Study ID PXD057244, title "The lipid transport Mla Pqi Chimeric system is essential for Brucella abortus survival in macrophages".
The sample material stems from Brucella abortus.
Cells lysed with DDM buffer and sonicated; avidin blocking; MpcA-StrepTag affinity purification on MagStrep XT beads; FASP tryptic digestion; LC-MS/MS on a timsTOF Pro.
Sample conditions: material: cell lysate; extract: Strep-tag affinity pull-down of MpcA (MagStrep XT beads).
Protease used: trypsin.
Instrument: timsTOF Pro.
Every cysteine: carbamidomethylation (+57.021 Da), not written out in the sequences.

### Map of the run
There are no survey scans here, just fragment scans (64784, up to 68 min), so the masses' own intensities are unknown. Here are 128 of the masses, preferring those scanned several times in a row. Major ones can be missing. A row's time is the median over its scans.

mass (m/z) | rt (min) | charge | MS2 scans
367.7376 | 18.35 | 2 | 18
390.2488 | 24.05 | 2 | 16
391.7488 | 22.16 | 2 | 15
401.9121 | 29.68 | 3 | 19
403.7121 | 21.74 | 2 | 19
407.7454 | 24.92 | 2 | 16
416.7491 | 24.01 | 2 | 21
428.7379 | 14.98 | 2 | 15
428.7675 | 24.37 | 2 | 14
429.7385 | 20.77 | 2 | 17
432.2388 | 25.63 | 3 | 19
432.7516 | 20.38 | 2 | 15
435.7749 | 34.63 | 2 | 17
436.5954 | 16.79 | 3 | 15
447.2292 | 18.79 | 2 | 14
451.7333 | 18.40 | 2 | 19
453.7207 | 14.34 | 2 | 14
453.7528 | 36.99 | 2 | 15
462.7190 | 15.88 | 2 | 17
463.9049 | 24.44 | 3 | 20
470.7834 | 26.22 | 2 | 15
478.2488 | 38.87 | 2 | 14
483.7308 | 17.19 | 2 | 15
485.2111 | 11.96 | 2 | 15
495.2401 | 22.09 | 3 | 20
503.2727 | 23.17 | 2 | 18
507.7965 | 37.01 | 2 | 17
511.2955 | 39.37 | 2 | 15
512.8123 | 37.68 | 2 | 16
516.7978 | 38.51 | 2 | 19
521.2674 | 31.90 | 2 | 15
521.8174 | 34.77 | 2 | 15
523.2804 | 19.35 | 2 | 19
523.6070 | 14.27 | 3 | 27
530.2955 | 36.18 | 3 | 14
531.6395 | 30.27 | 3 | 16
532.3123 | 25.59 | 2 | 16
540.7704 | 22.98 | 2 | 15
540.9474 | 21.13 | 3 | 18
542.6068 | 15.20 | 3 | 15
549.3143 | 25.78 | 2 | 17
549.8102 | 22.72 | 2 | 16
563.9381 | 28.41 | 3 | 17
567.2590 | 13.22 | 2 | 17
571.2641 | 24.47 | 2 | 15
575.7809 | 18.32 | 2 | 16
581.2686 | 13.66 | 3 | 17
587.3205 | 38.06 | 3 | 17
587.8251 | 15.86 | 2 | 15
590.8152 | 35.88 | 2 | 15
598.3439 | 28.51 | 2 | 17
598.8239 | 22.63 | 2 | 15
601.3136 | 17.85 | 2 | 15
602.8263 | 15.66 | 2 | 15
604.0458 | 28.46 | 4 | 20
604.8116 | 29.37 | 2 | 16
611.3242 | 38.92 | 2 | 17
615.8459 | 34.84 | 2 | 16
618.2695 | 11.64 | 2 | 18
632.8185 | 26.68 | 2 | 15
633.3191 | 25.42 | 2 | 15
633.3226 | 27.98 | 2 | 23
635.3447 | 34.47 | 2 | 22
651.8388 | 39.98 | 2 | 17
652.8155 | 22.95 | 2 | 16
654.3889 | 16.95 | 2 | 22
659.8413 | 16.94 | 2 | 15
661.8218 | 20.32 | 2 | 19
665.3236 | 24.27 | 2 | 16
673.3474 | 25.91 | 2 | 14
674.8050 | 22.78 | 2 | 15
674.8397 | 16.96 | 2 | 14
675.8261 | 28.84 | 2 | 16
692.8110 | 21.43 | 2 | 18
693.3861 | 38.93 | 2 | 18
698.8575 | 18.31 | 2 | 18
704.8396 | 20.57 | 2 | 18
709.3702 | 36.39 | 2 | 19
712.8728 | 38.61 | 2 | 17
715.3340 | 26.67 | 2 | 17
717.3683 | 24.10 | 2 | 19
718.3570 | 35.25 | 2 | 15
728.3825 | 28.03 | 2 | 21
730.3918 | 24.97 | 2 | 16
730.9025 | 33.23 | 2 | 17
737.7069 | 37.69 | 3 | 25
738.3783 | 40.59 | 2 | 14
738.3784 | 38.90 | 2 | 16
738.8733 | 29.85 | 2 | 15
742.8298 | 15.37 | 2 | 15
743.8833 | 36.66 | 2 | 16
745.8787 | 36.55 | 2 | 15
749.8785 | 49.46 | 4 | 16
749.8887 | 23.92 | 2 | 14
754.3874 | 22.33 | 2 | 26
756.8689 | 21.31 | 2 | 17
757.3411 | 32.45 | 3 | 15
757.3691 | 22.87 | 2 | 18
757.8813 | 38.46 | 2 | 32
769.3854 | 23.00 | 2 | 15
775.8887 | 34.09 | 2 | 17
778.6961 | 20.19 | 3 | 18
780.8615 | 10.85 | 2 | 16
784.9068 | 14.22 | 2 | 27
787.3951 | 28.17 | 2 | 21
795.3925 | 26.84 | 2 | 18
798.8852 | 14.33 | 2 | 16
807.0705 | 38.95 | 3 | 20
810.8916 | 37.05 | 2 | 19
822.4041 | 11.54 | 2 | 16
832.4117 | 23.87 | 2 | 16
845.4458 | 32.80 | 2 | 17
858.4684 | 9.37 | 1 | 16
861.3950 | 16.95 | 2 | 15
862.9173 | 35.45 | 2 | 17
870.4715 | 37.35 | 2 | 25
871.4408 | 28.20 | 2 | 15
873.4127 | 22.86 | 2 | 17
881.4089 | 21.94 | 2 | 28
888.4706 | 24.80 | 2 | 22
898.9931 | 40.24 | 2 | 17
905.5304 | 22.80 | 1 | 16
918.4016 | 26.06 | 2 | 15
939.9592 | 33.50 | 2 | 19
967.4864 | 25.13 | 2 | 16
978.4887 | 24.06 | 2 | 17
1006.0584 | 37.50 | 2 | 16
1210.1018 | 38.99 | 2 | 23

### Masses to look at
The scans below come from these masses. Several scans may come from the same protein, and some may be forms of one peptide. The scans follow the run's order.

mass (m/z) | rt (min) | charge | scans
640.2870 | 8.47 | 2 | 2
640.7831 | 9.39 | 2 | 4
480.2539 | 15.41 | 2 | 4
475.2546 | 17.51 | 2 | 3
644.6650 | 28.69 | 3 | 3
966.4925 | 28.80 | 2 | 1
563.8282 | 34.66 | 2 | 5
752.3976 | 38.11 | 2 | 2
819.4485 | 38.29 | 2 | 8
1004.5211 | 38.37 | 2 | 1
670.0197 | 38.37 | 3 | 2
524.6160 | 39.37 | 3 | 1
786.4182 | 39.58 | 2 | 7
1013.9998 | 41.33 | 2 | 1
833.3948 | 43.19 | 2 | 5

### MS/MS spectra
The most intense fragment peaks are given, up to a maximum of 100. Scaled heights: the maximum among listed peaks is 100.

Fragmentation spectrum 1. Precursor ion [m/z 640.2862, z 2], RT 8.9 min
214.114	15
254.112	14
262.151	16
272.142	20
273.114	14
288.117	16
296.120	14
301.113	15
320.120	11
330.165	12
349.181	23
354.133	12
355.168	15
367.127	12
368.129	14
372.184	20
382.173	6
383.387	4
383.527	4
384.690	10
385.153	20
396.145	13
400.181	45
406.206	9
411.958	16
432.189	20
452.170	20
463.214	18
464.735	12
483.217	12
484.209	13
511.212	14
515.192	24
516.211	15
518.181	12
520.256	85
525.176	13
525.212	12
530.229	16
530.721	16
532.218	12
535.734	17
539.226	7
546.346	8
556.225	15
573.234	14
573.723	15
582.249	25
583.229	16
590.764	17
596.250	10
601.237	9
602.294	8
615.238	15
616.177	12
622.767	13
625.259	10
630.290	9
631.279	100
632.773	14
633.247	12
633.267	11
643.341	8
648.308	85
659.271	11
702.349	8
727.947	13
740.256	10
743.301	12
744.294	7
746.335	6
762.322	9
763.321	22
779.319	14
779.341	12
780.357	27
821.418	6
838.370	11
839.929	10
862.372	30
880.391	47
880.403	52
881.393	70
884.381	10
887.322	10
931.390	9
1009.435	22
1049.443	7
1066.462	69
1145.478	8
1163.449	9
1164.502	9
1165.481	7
Proposed peptide: VNGETMQNGSSR (99%)
What each peak is: [(214.114, "b2"), (254.112, "b3-NH3"), (262.151, "y2"), (288.117, "internal GET"), (301.113, "internal NGE"), (349.181, "y3"), (372.184, "a4"), (382.173, "b4-H2O"), (400.181, "b4"), (406.206, "y4"), (432.189, "y8-NH3++"), (483.217, "b5-H2O"), (484.209, "b5-NH3"), (520.256, "y5"), (525.212, "y10-NH3++"), (582.249, "y11-NH3++"), (590.764, "y11++"), (615.238, "b6-NH3"), (630.290, "y6-H2O"), (631.279, "p-H2O++"), (648.308, "y6"), (743.301, "b7-NH3"), (762.322, "y7-NH3"), (779.341, "y7"), (862.372, "y8-H2O"), (880.391, "y8"), (931.390, "b9"), (1009.435, "y9"), (1049.443, "y10-NH3"), (1066.462, "y10")]

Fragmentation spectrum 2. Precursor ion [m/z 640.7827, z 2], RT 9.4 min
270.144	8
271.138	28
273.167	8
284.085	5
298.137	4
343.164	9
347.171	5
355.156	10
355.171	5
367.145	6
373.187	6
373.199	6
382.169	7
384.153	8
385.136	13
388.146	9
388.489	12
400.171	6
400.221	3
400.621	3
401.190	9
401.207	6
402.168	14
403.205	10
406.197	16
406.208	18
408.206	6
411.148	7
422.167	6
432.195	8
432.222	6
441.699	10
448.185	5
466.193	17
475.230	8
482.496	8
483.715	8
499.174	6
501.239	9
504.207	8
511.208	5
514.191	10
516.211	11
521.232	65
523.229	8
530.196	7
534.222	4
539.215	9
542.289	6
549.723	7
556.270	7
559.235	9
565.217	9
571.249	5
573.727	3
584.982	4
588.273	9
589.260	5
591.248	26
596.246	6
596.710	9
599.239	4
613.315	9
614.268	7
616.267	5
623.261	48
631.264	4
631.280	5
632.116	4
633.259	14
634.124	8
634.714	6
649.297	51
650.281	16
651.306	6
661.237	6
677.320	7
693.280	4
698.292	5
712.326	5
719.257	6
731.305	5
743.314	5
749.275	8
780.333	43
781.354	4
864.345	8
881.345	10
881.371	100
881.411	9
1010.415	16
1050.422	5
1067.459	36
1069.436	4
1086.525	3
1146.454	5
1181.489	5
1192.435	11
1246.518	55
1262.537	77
Compared with scan 1, this peptide measures about 0.99 Da heavier. Shared peaks include scan 1's y4. Moved by the same mass: that scan's y6 to 649.297, y7 to 780.333, y8 to 881.371, y9 to 1010.415, y10 to 1067.459.
Proposed peptide: VNGETMQN[+0.9840]GSSR (99%)
What each peak is: [(271.138, "b3"), (382.169, "b4-H2O"), (388.146, "internal QN[+0.9840]GS"), (406.208, "y4"), (432.195, "y8-H2O++"), (501.239, "b5"), (504.207, "y5-NH3"), (521.232, "y5"), (534.222, "y10++"), (591.248, "y11++"), (614.268, "b6-H2O"), (631.280, "y6-H2O"), (649.297, "y6"), (743.314, "b7-NH3"), (780.333, "y7"), (864.345, "y8-NH3"), (881.371, "y8"), (1010.415, "y9"), (1050.422, "y10-NH3"), (1067.459, "y10"), (1181.489, "y11")]

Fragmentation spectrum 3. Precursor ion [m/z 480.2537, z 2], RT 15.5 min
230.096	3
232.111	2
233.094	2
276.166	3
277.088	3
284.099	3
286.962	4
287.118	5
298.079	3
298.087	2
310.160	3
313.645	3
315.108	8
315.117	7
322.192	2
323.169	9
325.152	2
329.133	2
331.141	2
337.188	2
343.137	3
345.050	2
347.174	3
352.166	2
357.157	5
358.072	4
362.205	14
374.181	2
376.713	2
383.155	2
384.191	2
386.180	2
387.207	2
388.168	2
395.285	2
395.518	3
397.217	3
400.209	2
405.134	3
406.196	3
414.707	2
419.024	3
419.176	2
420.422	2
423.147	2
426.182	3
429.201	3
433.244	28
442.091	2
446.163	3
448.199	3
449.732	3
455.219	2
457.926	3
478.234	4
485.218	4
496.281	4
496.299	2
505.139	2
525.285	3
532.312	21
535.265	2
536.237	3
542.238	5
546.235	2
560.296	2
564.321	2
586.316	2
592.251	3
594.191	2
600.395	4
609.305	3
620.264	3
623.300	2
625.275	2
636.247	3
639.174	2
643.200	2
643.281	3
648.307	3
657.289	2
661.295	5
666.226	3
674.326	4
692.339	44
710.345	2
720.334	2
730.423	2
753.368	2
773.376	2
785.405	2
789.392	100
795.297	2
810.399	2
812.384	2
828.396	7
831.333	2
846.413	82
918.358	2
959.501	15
Proposed peptide: IGPCVAGTGK (99%)
What each peak is: [(331.141, "internal CVA"), (357.157, "internal PCV"), (362.205, "y4"), (388.168, "internal CVAG"), (414.707, "y9-H2O++"), (433.244, "y5"), (485.218, "internal PCVAG"), (532.312, "y6"), (674.326, "y7-H2O"), (692.339, "y7"), (789.392, "y8"), (828.396, "y9-H2O"), (846.413, "y9"), (959.501, "p")]

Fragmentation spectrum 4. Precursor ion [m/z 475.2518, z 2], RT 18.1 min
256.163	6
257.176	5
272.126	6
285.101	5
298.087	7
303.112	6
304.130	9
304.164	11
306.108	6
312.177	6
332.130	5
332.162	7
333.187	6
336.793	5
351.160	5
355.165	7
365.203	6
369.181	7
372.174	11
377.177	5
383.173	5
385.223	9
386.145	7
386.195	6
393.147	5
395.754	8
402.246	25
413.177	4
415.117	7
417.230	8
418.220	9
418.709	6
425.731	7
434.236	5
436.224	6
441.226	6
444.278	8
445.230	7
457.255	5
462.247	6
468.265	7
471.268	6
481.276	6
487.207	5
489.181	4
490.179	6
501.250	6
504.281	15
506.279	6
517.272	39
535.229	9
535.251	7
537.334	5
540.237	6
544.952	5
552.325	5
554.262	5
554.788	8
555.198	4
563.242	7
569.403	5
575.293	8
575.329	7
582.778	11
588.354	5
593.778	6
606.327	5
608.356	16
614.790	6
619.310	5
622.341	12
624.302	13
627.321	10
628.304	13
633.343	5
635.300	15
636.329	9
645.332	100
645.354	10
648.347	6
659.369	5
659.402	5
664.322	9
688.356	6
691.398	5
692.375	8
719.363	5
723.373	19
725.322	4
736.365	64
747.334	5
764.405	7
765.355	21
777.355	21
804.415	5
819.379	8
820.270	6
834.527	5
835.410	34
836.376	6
Proposed peptide: unidentified

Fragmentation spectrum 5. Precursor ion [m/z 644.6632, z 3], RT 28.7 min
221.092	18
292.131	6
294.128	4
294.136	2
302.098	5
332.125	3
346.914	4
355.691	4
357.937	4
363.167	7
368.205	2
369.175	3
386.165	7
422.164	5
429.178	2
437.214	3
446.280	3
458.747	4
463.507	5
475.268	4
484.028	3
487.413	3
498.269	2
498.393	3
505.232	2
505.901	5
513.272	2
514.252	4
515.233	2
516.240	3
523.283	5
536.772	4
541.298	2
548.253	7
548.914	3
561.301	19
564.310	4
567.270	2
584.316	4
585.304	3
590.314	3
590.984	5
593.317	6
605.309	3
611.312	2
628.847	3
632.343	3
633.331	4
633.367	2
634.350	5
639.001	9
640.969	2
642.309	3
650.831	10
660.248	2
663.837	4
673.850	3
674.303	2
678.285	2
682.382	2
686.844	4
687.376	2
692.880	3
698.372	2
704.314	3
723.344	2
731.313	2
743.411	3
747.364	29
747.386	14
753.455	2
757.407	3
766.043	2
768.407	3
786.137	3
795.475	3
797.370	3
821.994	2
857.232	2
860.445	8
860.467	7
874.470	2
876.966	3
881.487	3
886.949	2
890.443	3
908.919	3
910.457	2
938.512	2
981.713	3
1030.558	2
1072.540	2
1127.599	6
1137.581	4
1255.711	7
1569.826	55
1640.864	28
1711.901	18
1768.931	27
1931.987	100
Proposed peptide: YGAAGQEKPGLLDADGTIR (99%)
What each peak is: [(221.092, "b2"), (292.131, "b3"), (302.098, "internal DAD"), (363.167, "b4"), (386.165, "internal AGQE"), (446.280, "y4"), (536.772, "b11++"), (548.253, "b6"), (561.301, "y5"), (564.310, "y11++"), (584.316, "b12-H2O++"), (590.314, "y18+++"), (593.317, "b12++"), (632.343, "y6"), (639.001, "p-NH3+++"), (642.309, "b13-NH3++"), (650.831, "b13++"), (692.880, "y13++"), (747.364, "y7"), (860.445, "y8"), (1030.558, "y10"), (1072.540, "b11"), (1127.599, "y11"), (1255.711, "y12"), (1569.826, "y15"), (1640.864, "y16"), (1711.901, "y17"), (1768.931, "y18"), (1931.987, "p")]

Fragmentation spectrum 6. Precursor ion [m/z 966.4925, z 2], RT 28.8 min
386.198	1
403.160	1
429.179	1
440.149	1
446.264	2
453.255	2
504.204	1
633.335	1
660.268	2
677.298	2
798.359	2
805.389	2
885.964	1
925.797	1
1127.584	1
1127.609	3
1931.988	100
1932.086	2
Proposed peptide: YGAAGQEKPGLLDADGTIR (60%); alternatively anything else (40%)
What each peak is: [(446.264, "y4"), (660.268, "b7-NH3"), (677.298, "b7"), (805.389, "b8"), (1127.609, "y11"), (1931.988, "p")]

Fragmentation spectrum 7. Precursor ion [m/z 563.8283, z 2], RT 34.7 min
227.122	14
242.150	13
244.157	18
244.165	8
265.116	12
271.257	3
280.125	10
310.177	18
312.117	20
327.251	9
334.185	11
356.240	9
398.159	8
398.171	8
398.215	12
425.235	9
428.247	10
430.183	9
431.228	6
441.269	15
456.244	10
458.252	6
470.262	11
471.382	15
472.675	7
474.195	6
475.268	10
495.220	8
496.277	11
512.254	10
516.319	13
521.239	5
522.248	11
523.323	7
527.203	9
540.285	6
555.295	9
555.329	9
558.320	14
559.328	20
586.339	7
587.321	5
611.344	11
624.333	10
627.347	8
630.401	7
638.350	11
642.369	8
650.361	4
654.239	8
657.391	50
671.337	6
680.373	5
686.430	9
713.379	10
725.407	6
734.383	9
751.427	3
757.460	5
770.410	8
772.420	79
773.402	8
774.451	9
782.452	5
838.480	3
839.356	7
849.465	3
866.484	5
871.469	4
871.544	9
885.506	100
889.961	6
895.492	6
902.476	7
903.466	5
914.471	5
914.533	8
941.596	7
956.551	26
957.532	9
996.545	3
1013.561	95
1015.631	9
Proposed peptide: LGALDVNSLPK (99%)
What each peak is: [(242.150, "b3"), (244.165, "y2"), (470.262, "b5"), (558.320, "y5"), (657.391, "y6"), (770.410, "b8"), (772.420, "y7"), (885.506, "y8"), (956.551, "y9"), (996.545, "y10-NH3"), (1013.561, "y10")]

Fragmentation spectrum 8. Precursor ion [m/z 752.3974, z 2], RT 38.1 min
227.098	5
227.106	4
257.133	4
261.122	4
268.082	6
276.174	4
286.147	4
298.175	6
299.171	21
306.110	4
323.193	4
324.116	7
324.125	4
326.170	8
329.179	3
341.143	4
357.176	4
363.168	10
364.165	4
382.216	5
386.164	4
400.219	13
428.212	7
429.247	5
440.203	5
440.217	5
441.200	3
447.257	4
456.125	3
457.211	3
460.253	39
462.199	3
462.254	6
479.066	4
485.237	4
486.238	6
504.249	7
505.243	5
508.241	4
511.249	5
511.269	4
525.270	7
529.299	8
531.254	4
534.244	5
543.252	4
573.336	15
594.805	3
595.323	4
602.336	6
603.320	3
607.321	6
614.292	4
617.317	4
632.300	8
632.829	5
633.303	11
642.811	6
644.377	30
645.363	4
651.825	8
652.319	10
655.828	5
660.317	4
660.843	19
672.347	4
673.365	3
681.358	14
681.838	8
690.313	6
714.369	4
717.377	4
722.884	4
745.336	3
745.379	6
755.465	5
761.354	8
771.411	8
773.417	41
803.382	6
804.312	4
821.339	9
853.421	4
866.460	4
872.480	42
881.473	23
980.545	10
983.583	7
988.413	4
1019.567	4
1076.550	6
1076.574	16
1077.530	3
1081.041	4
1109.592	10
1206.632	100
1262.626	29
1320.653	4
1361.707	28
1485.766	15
Proposed peptide: AAVGEGFVEAIGQAGK (99%)
What each peak is: [(299.171, "b4"), (357.176, "internal AVGE"), (400.219, "a5"), (428.212, "b5"), (460.253, "y5"), (485.237, "b6"), (573.336, "y6"), (594.805, "y12-NH3++"), (603.320, "y12++"), (614.292, "b7-H2O"), (632.300, "b7"), (644.377, "y7"), (672.347, "y14-H2O++"), (681.358, "y14++"), (773.417, "y8"), (872.480, "y9"), (1019.567, "y10"), (1076.574, "y11"), (1262.626, "y13"), (1361.707, "y14")]
Probable co-eluting peptide: AINPEVFSSLQATK, charge 2, m/z 752.90; its peaks: y4 447.257, b5 525.270, y8 881.473, y9 980.545, y10 1109.592, y11 1206.632

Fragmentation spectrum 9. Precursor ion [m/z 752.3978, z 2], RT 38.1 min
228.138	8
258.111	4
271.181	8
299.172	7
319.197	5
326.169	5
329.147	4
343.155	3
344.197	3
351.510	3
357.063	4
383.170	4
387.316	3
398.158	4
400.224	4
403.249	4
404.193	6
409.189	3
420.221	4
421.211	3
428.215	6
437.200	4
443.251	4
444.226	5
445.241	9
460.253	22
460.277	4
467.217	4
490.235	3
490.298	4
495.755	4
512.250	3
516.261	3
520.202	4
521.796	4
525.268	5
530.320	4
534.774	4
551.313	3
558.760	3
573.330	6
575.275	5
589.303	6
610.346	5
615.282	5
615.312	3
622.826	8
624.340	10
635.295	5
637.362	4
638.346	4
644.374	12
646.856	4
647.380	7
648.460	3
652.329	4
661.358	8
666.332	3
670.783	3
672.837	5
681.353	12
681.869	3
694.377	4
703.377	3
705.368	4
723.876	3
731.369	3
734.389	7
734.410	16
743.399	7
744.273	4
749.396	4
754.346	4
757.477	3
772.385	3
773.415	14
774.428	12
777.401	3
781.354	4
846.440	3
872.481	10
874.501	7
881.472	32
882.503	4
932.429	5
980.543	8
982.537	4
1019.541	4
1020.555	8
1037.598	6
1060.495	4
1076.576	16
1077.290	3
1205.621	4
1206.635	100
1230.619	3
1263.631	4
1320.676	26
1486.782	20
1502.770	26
The same precursor as scan 8 and at about the same time. Shared peaks include scan 8's b5, y5, y6, y7, y8, y9, y11 and y14++.
Proposed peptide: AAVGEGFVEAIGQAGK (99%)
What each peak is: [(299.172, "b4"), (428.215, "b5"), (460.253, "y5"), (467.217, "b6-H2O"), (573.330, "y6"), (622.826, "y13-H2O++"), (644.374, "y7"), (672.837, "y14-NH3++"), (681.353, "y14++"), (703.377, "a8"), (731.369, "b8"), (743.399, "p-H2O++"), (773.415, "y8"), (872.481, "y9"), (1019.541, "y10"), (1076.576, "y11"), (1205.621, "y12")]
Probable co-eluting peptide: AINPEVFSSLQATK, charge 2, m/z 752.90; its peaks: y3 319.197, b5 525.268, b6 624.340, y7 734.410, y8 881.472, y9 980.543, y11 1206.635, y12 1320.676

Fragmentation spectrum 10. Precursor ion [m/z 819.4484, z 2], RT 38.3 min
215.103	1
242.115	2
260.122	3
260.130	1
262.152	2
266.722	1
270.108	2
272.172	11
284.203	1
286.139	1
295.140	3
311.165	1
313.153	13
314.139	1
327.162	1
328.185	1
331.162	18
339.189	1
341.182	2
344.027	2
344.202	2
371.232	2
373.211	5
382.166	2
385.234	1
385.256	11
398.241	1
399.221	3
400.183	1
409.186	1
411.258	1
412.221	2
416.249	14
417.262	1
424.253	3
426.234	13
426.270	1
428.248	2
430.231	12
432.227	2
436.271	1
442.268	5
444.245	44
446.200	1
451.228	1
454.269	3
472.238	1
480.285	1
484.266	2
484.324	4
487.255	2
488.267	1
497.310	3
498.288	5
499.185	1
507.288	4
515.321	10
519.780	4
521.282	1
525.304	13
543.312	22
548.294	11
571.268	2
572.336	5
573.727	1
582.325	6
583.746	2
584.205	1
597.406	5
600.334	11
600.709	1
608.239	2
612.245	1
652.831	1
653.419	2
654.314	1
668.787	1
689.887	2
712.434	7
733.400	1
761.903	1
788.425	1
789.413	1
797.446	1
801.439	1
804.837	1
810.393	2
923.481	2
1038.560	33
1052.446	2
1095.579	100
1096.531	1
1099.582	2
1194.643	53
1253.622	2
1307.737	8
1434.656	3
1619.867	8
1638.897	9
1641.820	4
Proposed peptide: ATSAIVGPNDDLVIPR (99%)
What each peak is: [(242.115, "b3-H2O"), (260.122, "b3"), (272.172, "y2"), (313.153, "b4-H2O"), (328.185, "internal DLV"), (331.162, "b4"), (373.211, "internal TSAI"), (385.256, "y3"), (416.249, "a5"), (426.234, "b5-H2O"), (444.245, "b5"), (484.324, "y4"), (515.321, "a6"), (519.780, "y9++"), (525.304, "b6-H2O"), (543.312, "b6"), (548.294, "y10++"), (572.336, "a7"), (582.325, "b7-H2O"), (597.406, "y5"), (600.334, "b7"), (689.887, "y13++"), (712.434, "y6"), (733.400, "y14++"), (923.481, "y8-H2O"), (1038.560, "y9"), (1095.579, "y10"), (1194.643, "y11"), (1253.622, "b13"), (1307.737, "y12")]

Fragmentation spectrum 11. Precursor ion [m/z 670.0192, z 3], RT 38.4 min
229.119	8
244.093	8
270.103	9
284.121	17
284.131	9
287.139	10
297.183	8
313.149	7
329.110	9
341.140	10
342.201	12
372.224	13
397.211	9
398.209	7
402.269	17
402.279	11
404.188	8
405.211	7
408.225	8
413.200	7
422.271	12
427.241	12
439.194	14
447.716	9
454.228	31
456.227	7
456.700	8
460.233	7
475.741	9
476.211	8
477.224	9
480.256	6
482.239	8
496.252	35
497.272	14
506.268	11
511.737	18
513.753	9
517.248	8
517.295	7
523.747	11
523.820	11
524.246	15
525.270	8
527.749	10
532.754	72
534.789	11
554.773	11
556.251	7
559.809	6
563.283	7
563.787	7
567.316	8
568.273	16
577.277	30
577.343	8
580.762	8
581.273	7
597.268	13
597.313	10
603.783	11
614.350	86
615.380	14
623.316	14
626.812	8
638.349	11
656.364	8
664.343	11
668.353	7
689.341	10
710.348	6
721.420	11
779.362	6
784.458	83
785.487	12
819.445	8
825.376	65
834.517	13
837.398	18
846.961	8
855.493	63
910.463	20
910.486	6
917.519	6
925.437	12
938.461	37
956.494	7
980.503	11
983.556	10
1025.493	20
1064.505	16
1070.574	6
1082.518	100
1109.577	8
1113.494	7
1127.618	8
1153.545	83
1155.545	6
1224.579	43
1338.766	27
Proposed peptide: DLSAHVSDLSGAALGPDALAK (99%)
What each peak is: [(229.119, "b2"), (397.211, "internal PDAL"), (402.269, "y4"), (404.188, "b8-H2O++"), (439.194, "internal HVSD"), (496.252, "a5"), (517.295, "y5"), (524.246, "b5"), (532.754, "b11-H2O++"), (568.273, "b12-H2O++"), (577.277, "b12++"), (603.783, "b13-H2O++"), (614.350, "y6"), (623.316, "b6"), (664.343, "p-NH3+++"), (710.348, "b7"), (784.458, "y8"), (825.376, "b8"), (846.961, "y18++"), (855.493, "y9"), (910.463, "a9"), (938.461, "b9"), (983.556, "y11"), (1025.493, "b10"), (1064.505, "b11-H2O"), (1070.574, "y12"), (1082.518, "b11"), (1153.545, "b12"), (1224.579, "b13")]

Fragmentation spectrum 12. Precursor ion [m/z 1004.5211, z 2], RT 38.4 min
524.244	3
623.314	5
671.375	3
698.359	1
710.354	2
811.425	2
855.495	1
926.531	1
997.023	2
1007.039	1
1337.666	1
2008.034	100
The same neutral mass as scan 11, in a different charge state and at about the same time. Shared peaks include that scan's b5, b6, b7 and y9.
Proposed peptide: DLSAHVSDLSGAALGPDALAK (90%)
What each peak is: [(524.244, "b5"), (623.314, "b6"), (671.375, "y7"), (710.354, "b7"), (811.425, "y17++"), (855.495, "y9"), (926.531, "y10"), (1337.666, "b14"), (2008.034, "p")]

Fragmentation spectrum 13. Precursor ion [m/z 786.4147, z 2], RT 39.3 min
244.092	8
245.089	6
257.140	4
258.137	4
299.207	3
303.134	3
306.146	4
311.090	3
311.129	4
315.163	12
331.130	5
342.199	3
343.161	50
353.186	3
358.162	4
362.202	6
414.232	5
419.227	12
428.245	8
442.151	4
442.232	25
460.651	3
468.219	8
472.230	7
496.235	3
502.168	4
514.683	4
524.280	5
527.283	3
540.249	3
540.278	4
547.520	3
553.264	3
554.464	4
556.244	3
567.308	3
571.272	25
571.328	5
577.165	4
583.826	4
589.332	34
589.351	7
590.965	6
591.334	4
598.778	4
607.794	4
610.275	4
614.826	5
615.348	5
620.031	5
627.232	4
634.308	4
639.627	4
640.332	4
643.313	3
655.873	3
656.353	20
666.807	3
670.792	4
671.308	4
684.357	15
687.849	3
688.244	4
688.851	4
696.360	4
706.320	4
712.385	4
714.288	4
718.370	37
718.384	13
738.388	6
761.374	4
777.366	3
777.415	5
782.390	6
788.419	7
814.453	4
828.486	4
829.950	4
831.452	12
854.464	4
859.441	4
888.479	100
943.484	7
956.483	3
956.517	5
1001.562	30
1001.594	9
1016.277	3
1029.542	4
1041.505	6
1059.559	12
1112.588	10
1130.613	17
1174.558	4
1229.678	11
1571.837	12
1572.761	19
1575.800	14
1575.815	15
Proposed peptide: AGDVVELGIEGLGSQK (99%)
What each peak is: [(244.092, "b3"), (343.161, "b4"), (362.202, "y3"), (414.232, "a5"), (419.227, "y4"), (442.232, "b5"), (553.264, "b6-H2O"), (571.272, "b6"), (571.328, "y6-H2O"), (589.332, "y6"), (615.348, "y12++"), (655.873, "y13-H2O++"), (656.353, "y13-NH3++"), (684.357, "b7"), (718.370, "y7"), (777.415, "p-H2O++"), (831.452, "y8"), (854.464, "b9"), (888.479, "y9"), (1001.562, "y10"), (1112.588, "y11-H2O"), (1130.613, "y11"), (1229.678, "y12"), (1571.837, "p")]

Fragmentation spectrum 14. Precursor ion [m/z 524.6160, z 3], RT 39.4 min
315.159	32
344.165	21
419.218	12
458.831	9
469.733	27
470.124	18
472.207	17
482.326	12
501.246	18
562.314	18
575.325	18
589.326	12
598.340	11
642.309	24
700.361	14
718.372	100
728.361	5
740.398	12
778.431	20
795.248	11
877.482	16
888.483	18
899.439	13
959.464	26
Same neutral mass as scan 13, at another charge and at about the same time. Recurring here: scan 13's y4, y6, y7 and y9.
Proposed peptide: AGDVVELGIEGLGSQK (90%)
What each peak is: [(419.218, "y4"), (589.326, "y6"), (700.361, "y7-H2O"), (718.372, "y7"), (888.483, "y9")]

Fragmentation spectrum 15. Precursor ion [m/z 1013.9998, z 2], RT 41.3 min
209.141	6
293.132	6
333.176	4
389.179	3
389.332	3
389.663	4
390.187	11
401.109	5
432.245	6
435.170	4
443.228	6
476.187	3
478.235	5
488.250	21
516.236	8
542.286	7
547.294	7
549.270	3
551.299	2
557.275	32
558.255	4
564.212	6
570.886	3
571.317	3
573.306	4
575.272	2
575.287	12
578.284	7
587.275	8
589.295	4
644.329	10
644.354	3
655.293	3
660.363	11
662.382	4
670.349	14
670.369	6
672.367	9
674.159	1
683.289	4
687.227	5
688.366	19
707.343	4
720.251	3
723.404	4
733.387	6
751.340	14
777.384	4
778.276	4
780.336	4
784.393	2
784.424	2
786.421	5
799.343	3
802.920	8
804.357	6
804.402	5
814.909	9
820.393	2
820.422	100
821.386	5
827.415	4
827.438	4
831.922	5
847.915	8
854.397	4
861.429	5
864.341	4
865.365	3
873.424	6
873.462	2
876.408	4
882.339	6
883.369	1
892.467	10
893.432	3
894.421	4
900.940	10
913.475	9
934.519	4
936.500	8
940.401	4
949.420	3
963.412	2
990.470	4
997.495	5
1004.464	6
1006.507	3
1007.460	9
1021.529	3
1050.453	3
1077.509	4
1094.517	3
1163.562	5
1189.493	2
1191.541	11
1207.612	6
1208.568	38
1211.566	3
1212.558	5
Proposed peptide: not identified

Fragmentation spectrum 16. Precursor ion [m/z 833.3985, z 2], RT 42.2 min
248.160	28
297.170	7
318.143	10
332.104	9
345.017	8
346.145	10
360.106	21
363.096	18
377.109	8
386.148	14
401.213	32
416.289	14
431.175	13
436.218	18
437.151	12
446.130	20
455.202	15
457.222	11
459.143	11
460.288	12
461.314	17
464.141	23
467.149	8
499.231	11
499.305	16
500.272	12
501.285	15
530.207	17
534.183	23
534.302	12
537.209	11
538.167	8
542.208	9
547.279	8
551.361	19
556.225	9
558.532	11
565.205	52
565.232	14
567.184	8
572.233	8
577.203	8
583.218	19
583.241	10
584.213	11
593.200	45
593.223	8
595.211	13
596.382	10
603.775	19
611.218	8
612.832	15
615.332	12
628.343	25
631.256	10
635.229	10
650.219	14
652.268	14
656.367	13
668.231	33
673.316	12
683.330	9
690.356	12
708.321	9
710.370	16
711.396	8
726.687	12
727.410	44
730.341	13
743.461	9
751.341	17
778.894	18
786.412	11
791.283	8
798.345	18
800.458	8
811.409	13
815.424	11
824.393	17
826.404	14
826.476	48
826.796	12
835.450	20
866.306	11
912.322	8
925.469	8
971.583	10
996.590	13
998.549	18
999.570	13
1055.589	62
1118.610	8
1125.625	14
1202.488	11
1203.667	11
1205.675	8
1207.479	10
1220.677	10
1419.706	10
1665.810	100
Proposed peptide: SCDTFGPTGPWLVTK (90%)
What each peak is: [(248.160, "y2"), (363.096, "b3"), (446.130, "b4-H2O"), (464.141, "b4"), (583.218, "a5"), (593.200, "b5-H2O"), (611.218, "b5"), (650.219, "b6-H2O"), (668.231, "b6"), (800.458, "y7"), (824.393, "p-H2O++"), (998.549, "y9"), (1055.589, "y10")]

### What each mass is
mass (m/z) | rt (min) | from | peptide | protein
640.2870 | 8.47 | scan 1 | VNGETMQNGSSR | Fumarylacetoacetate hydrolase family protein (Q57FD8)
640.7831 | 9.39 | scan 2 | VNGETMQN[+0.9840]GSSR | Fumarylacetoacetate hydrolase family protein (Q57FD8)
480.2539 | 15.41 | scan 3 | IGPCVAGTGK | Fumarylacetoacetate hydrolase family protein (Q57FD8)
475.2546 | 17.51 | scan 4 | not assigned | -
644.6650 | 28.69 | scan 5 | YGAAGQEKPGLLDADGTIR | Fumarylacetoacetate hydrolase family protein (Q57FD8)
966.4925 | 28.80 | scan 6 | YGAAGQEKPGLLDADGTIR (uncertain) | Fumarylacetoacetate hydrolase family protein (Q57FD8), if the peptide is right
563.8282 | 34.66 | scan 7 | LGALDVNSLPK | Fumarylacetoacetate hydrolase family protein (Q57FD8)
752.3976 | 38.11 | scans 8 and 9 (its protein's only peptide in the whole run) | AAVGEGFVEAIGQAGK | TPM domain-containing protein (Q57B69) (rests on one peptide)
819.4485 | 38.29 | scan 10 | ATSAIVGPNDDLVIPR | Fumarylacetoacetate hydrolase family protein (Q57FD8)
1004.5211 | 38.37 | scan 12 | DLSAHVSDLSGAALGPDALAK | Fumarylacetoacetate hydrolase family protein (Q57FD8)
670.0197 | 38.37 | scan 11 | DLSAHVSDLSGAALGPDALAK | Fumarylacetoacetate hydrolase family protein (Q57FD8)
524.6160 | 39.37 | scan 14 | AGDVVELGIEGLGSQK | Fumarylacetoacetate hydrolase family protein (Q57FD8)
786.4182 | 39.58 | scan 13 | AGDVVELGIEGLGSQK | Fumarylacetoacetate hydrolase family protein (Q57FD8)
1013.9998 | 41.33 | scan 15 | not assigned | -
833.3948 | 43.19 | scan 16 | SCDTFGPTGPWLVTK | Fumarylacetoacetate hydrolase family protein (Q57FD8)

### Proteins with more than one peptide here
- Scans 1, 2, 3, 5, 7, 10, 11, 12, 13, 14 and 16: 8 peptides of Fumarylacetoacetate hydrolase family protein (BruAb1_0239, Q57FD8). These scans cover residues 6-56, 63-72, 101-116, 174-188, 203-214 and 259-274 of its 281 residues. Scan 6 may belong here too.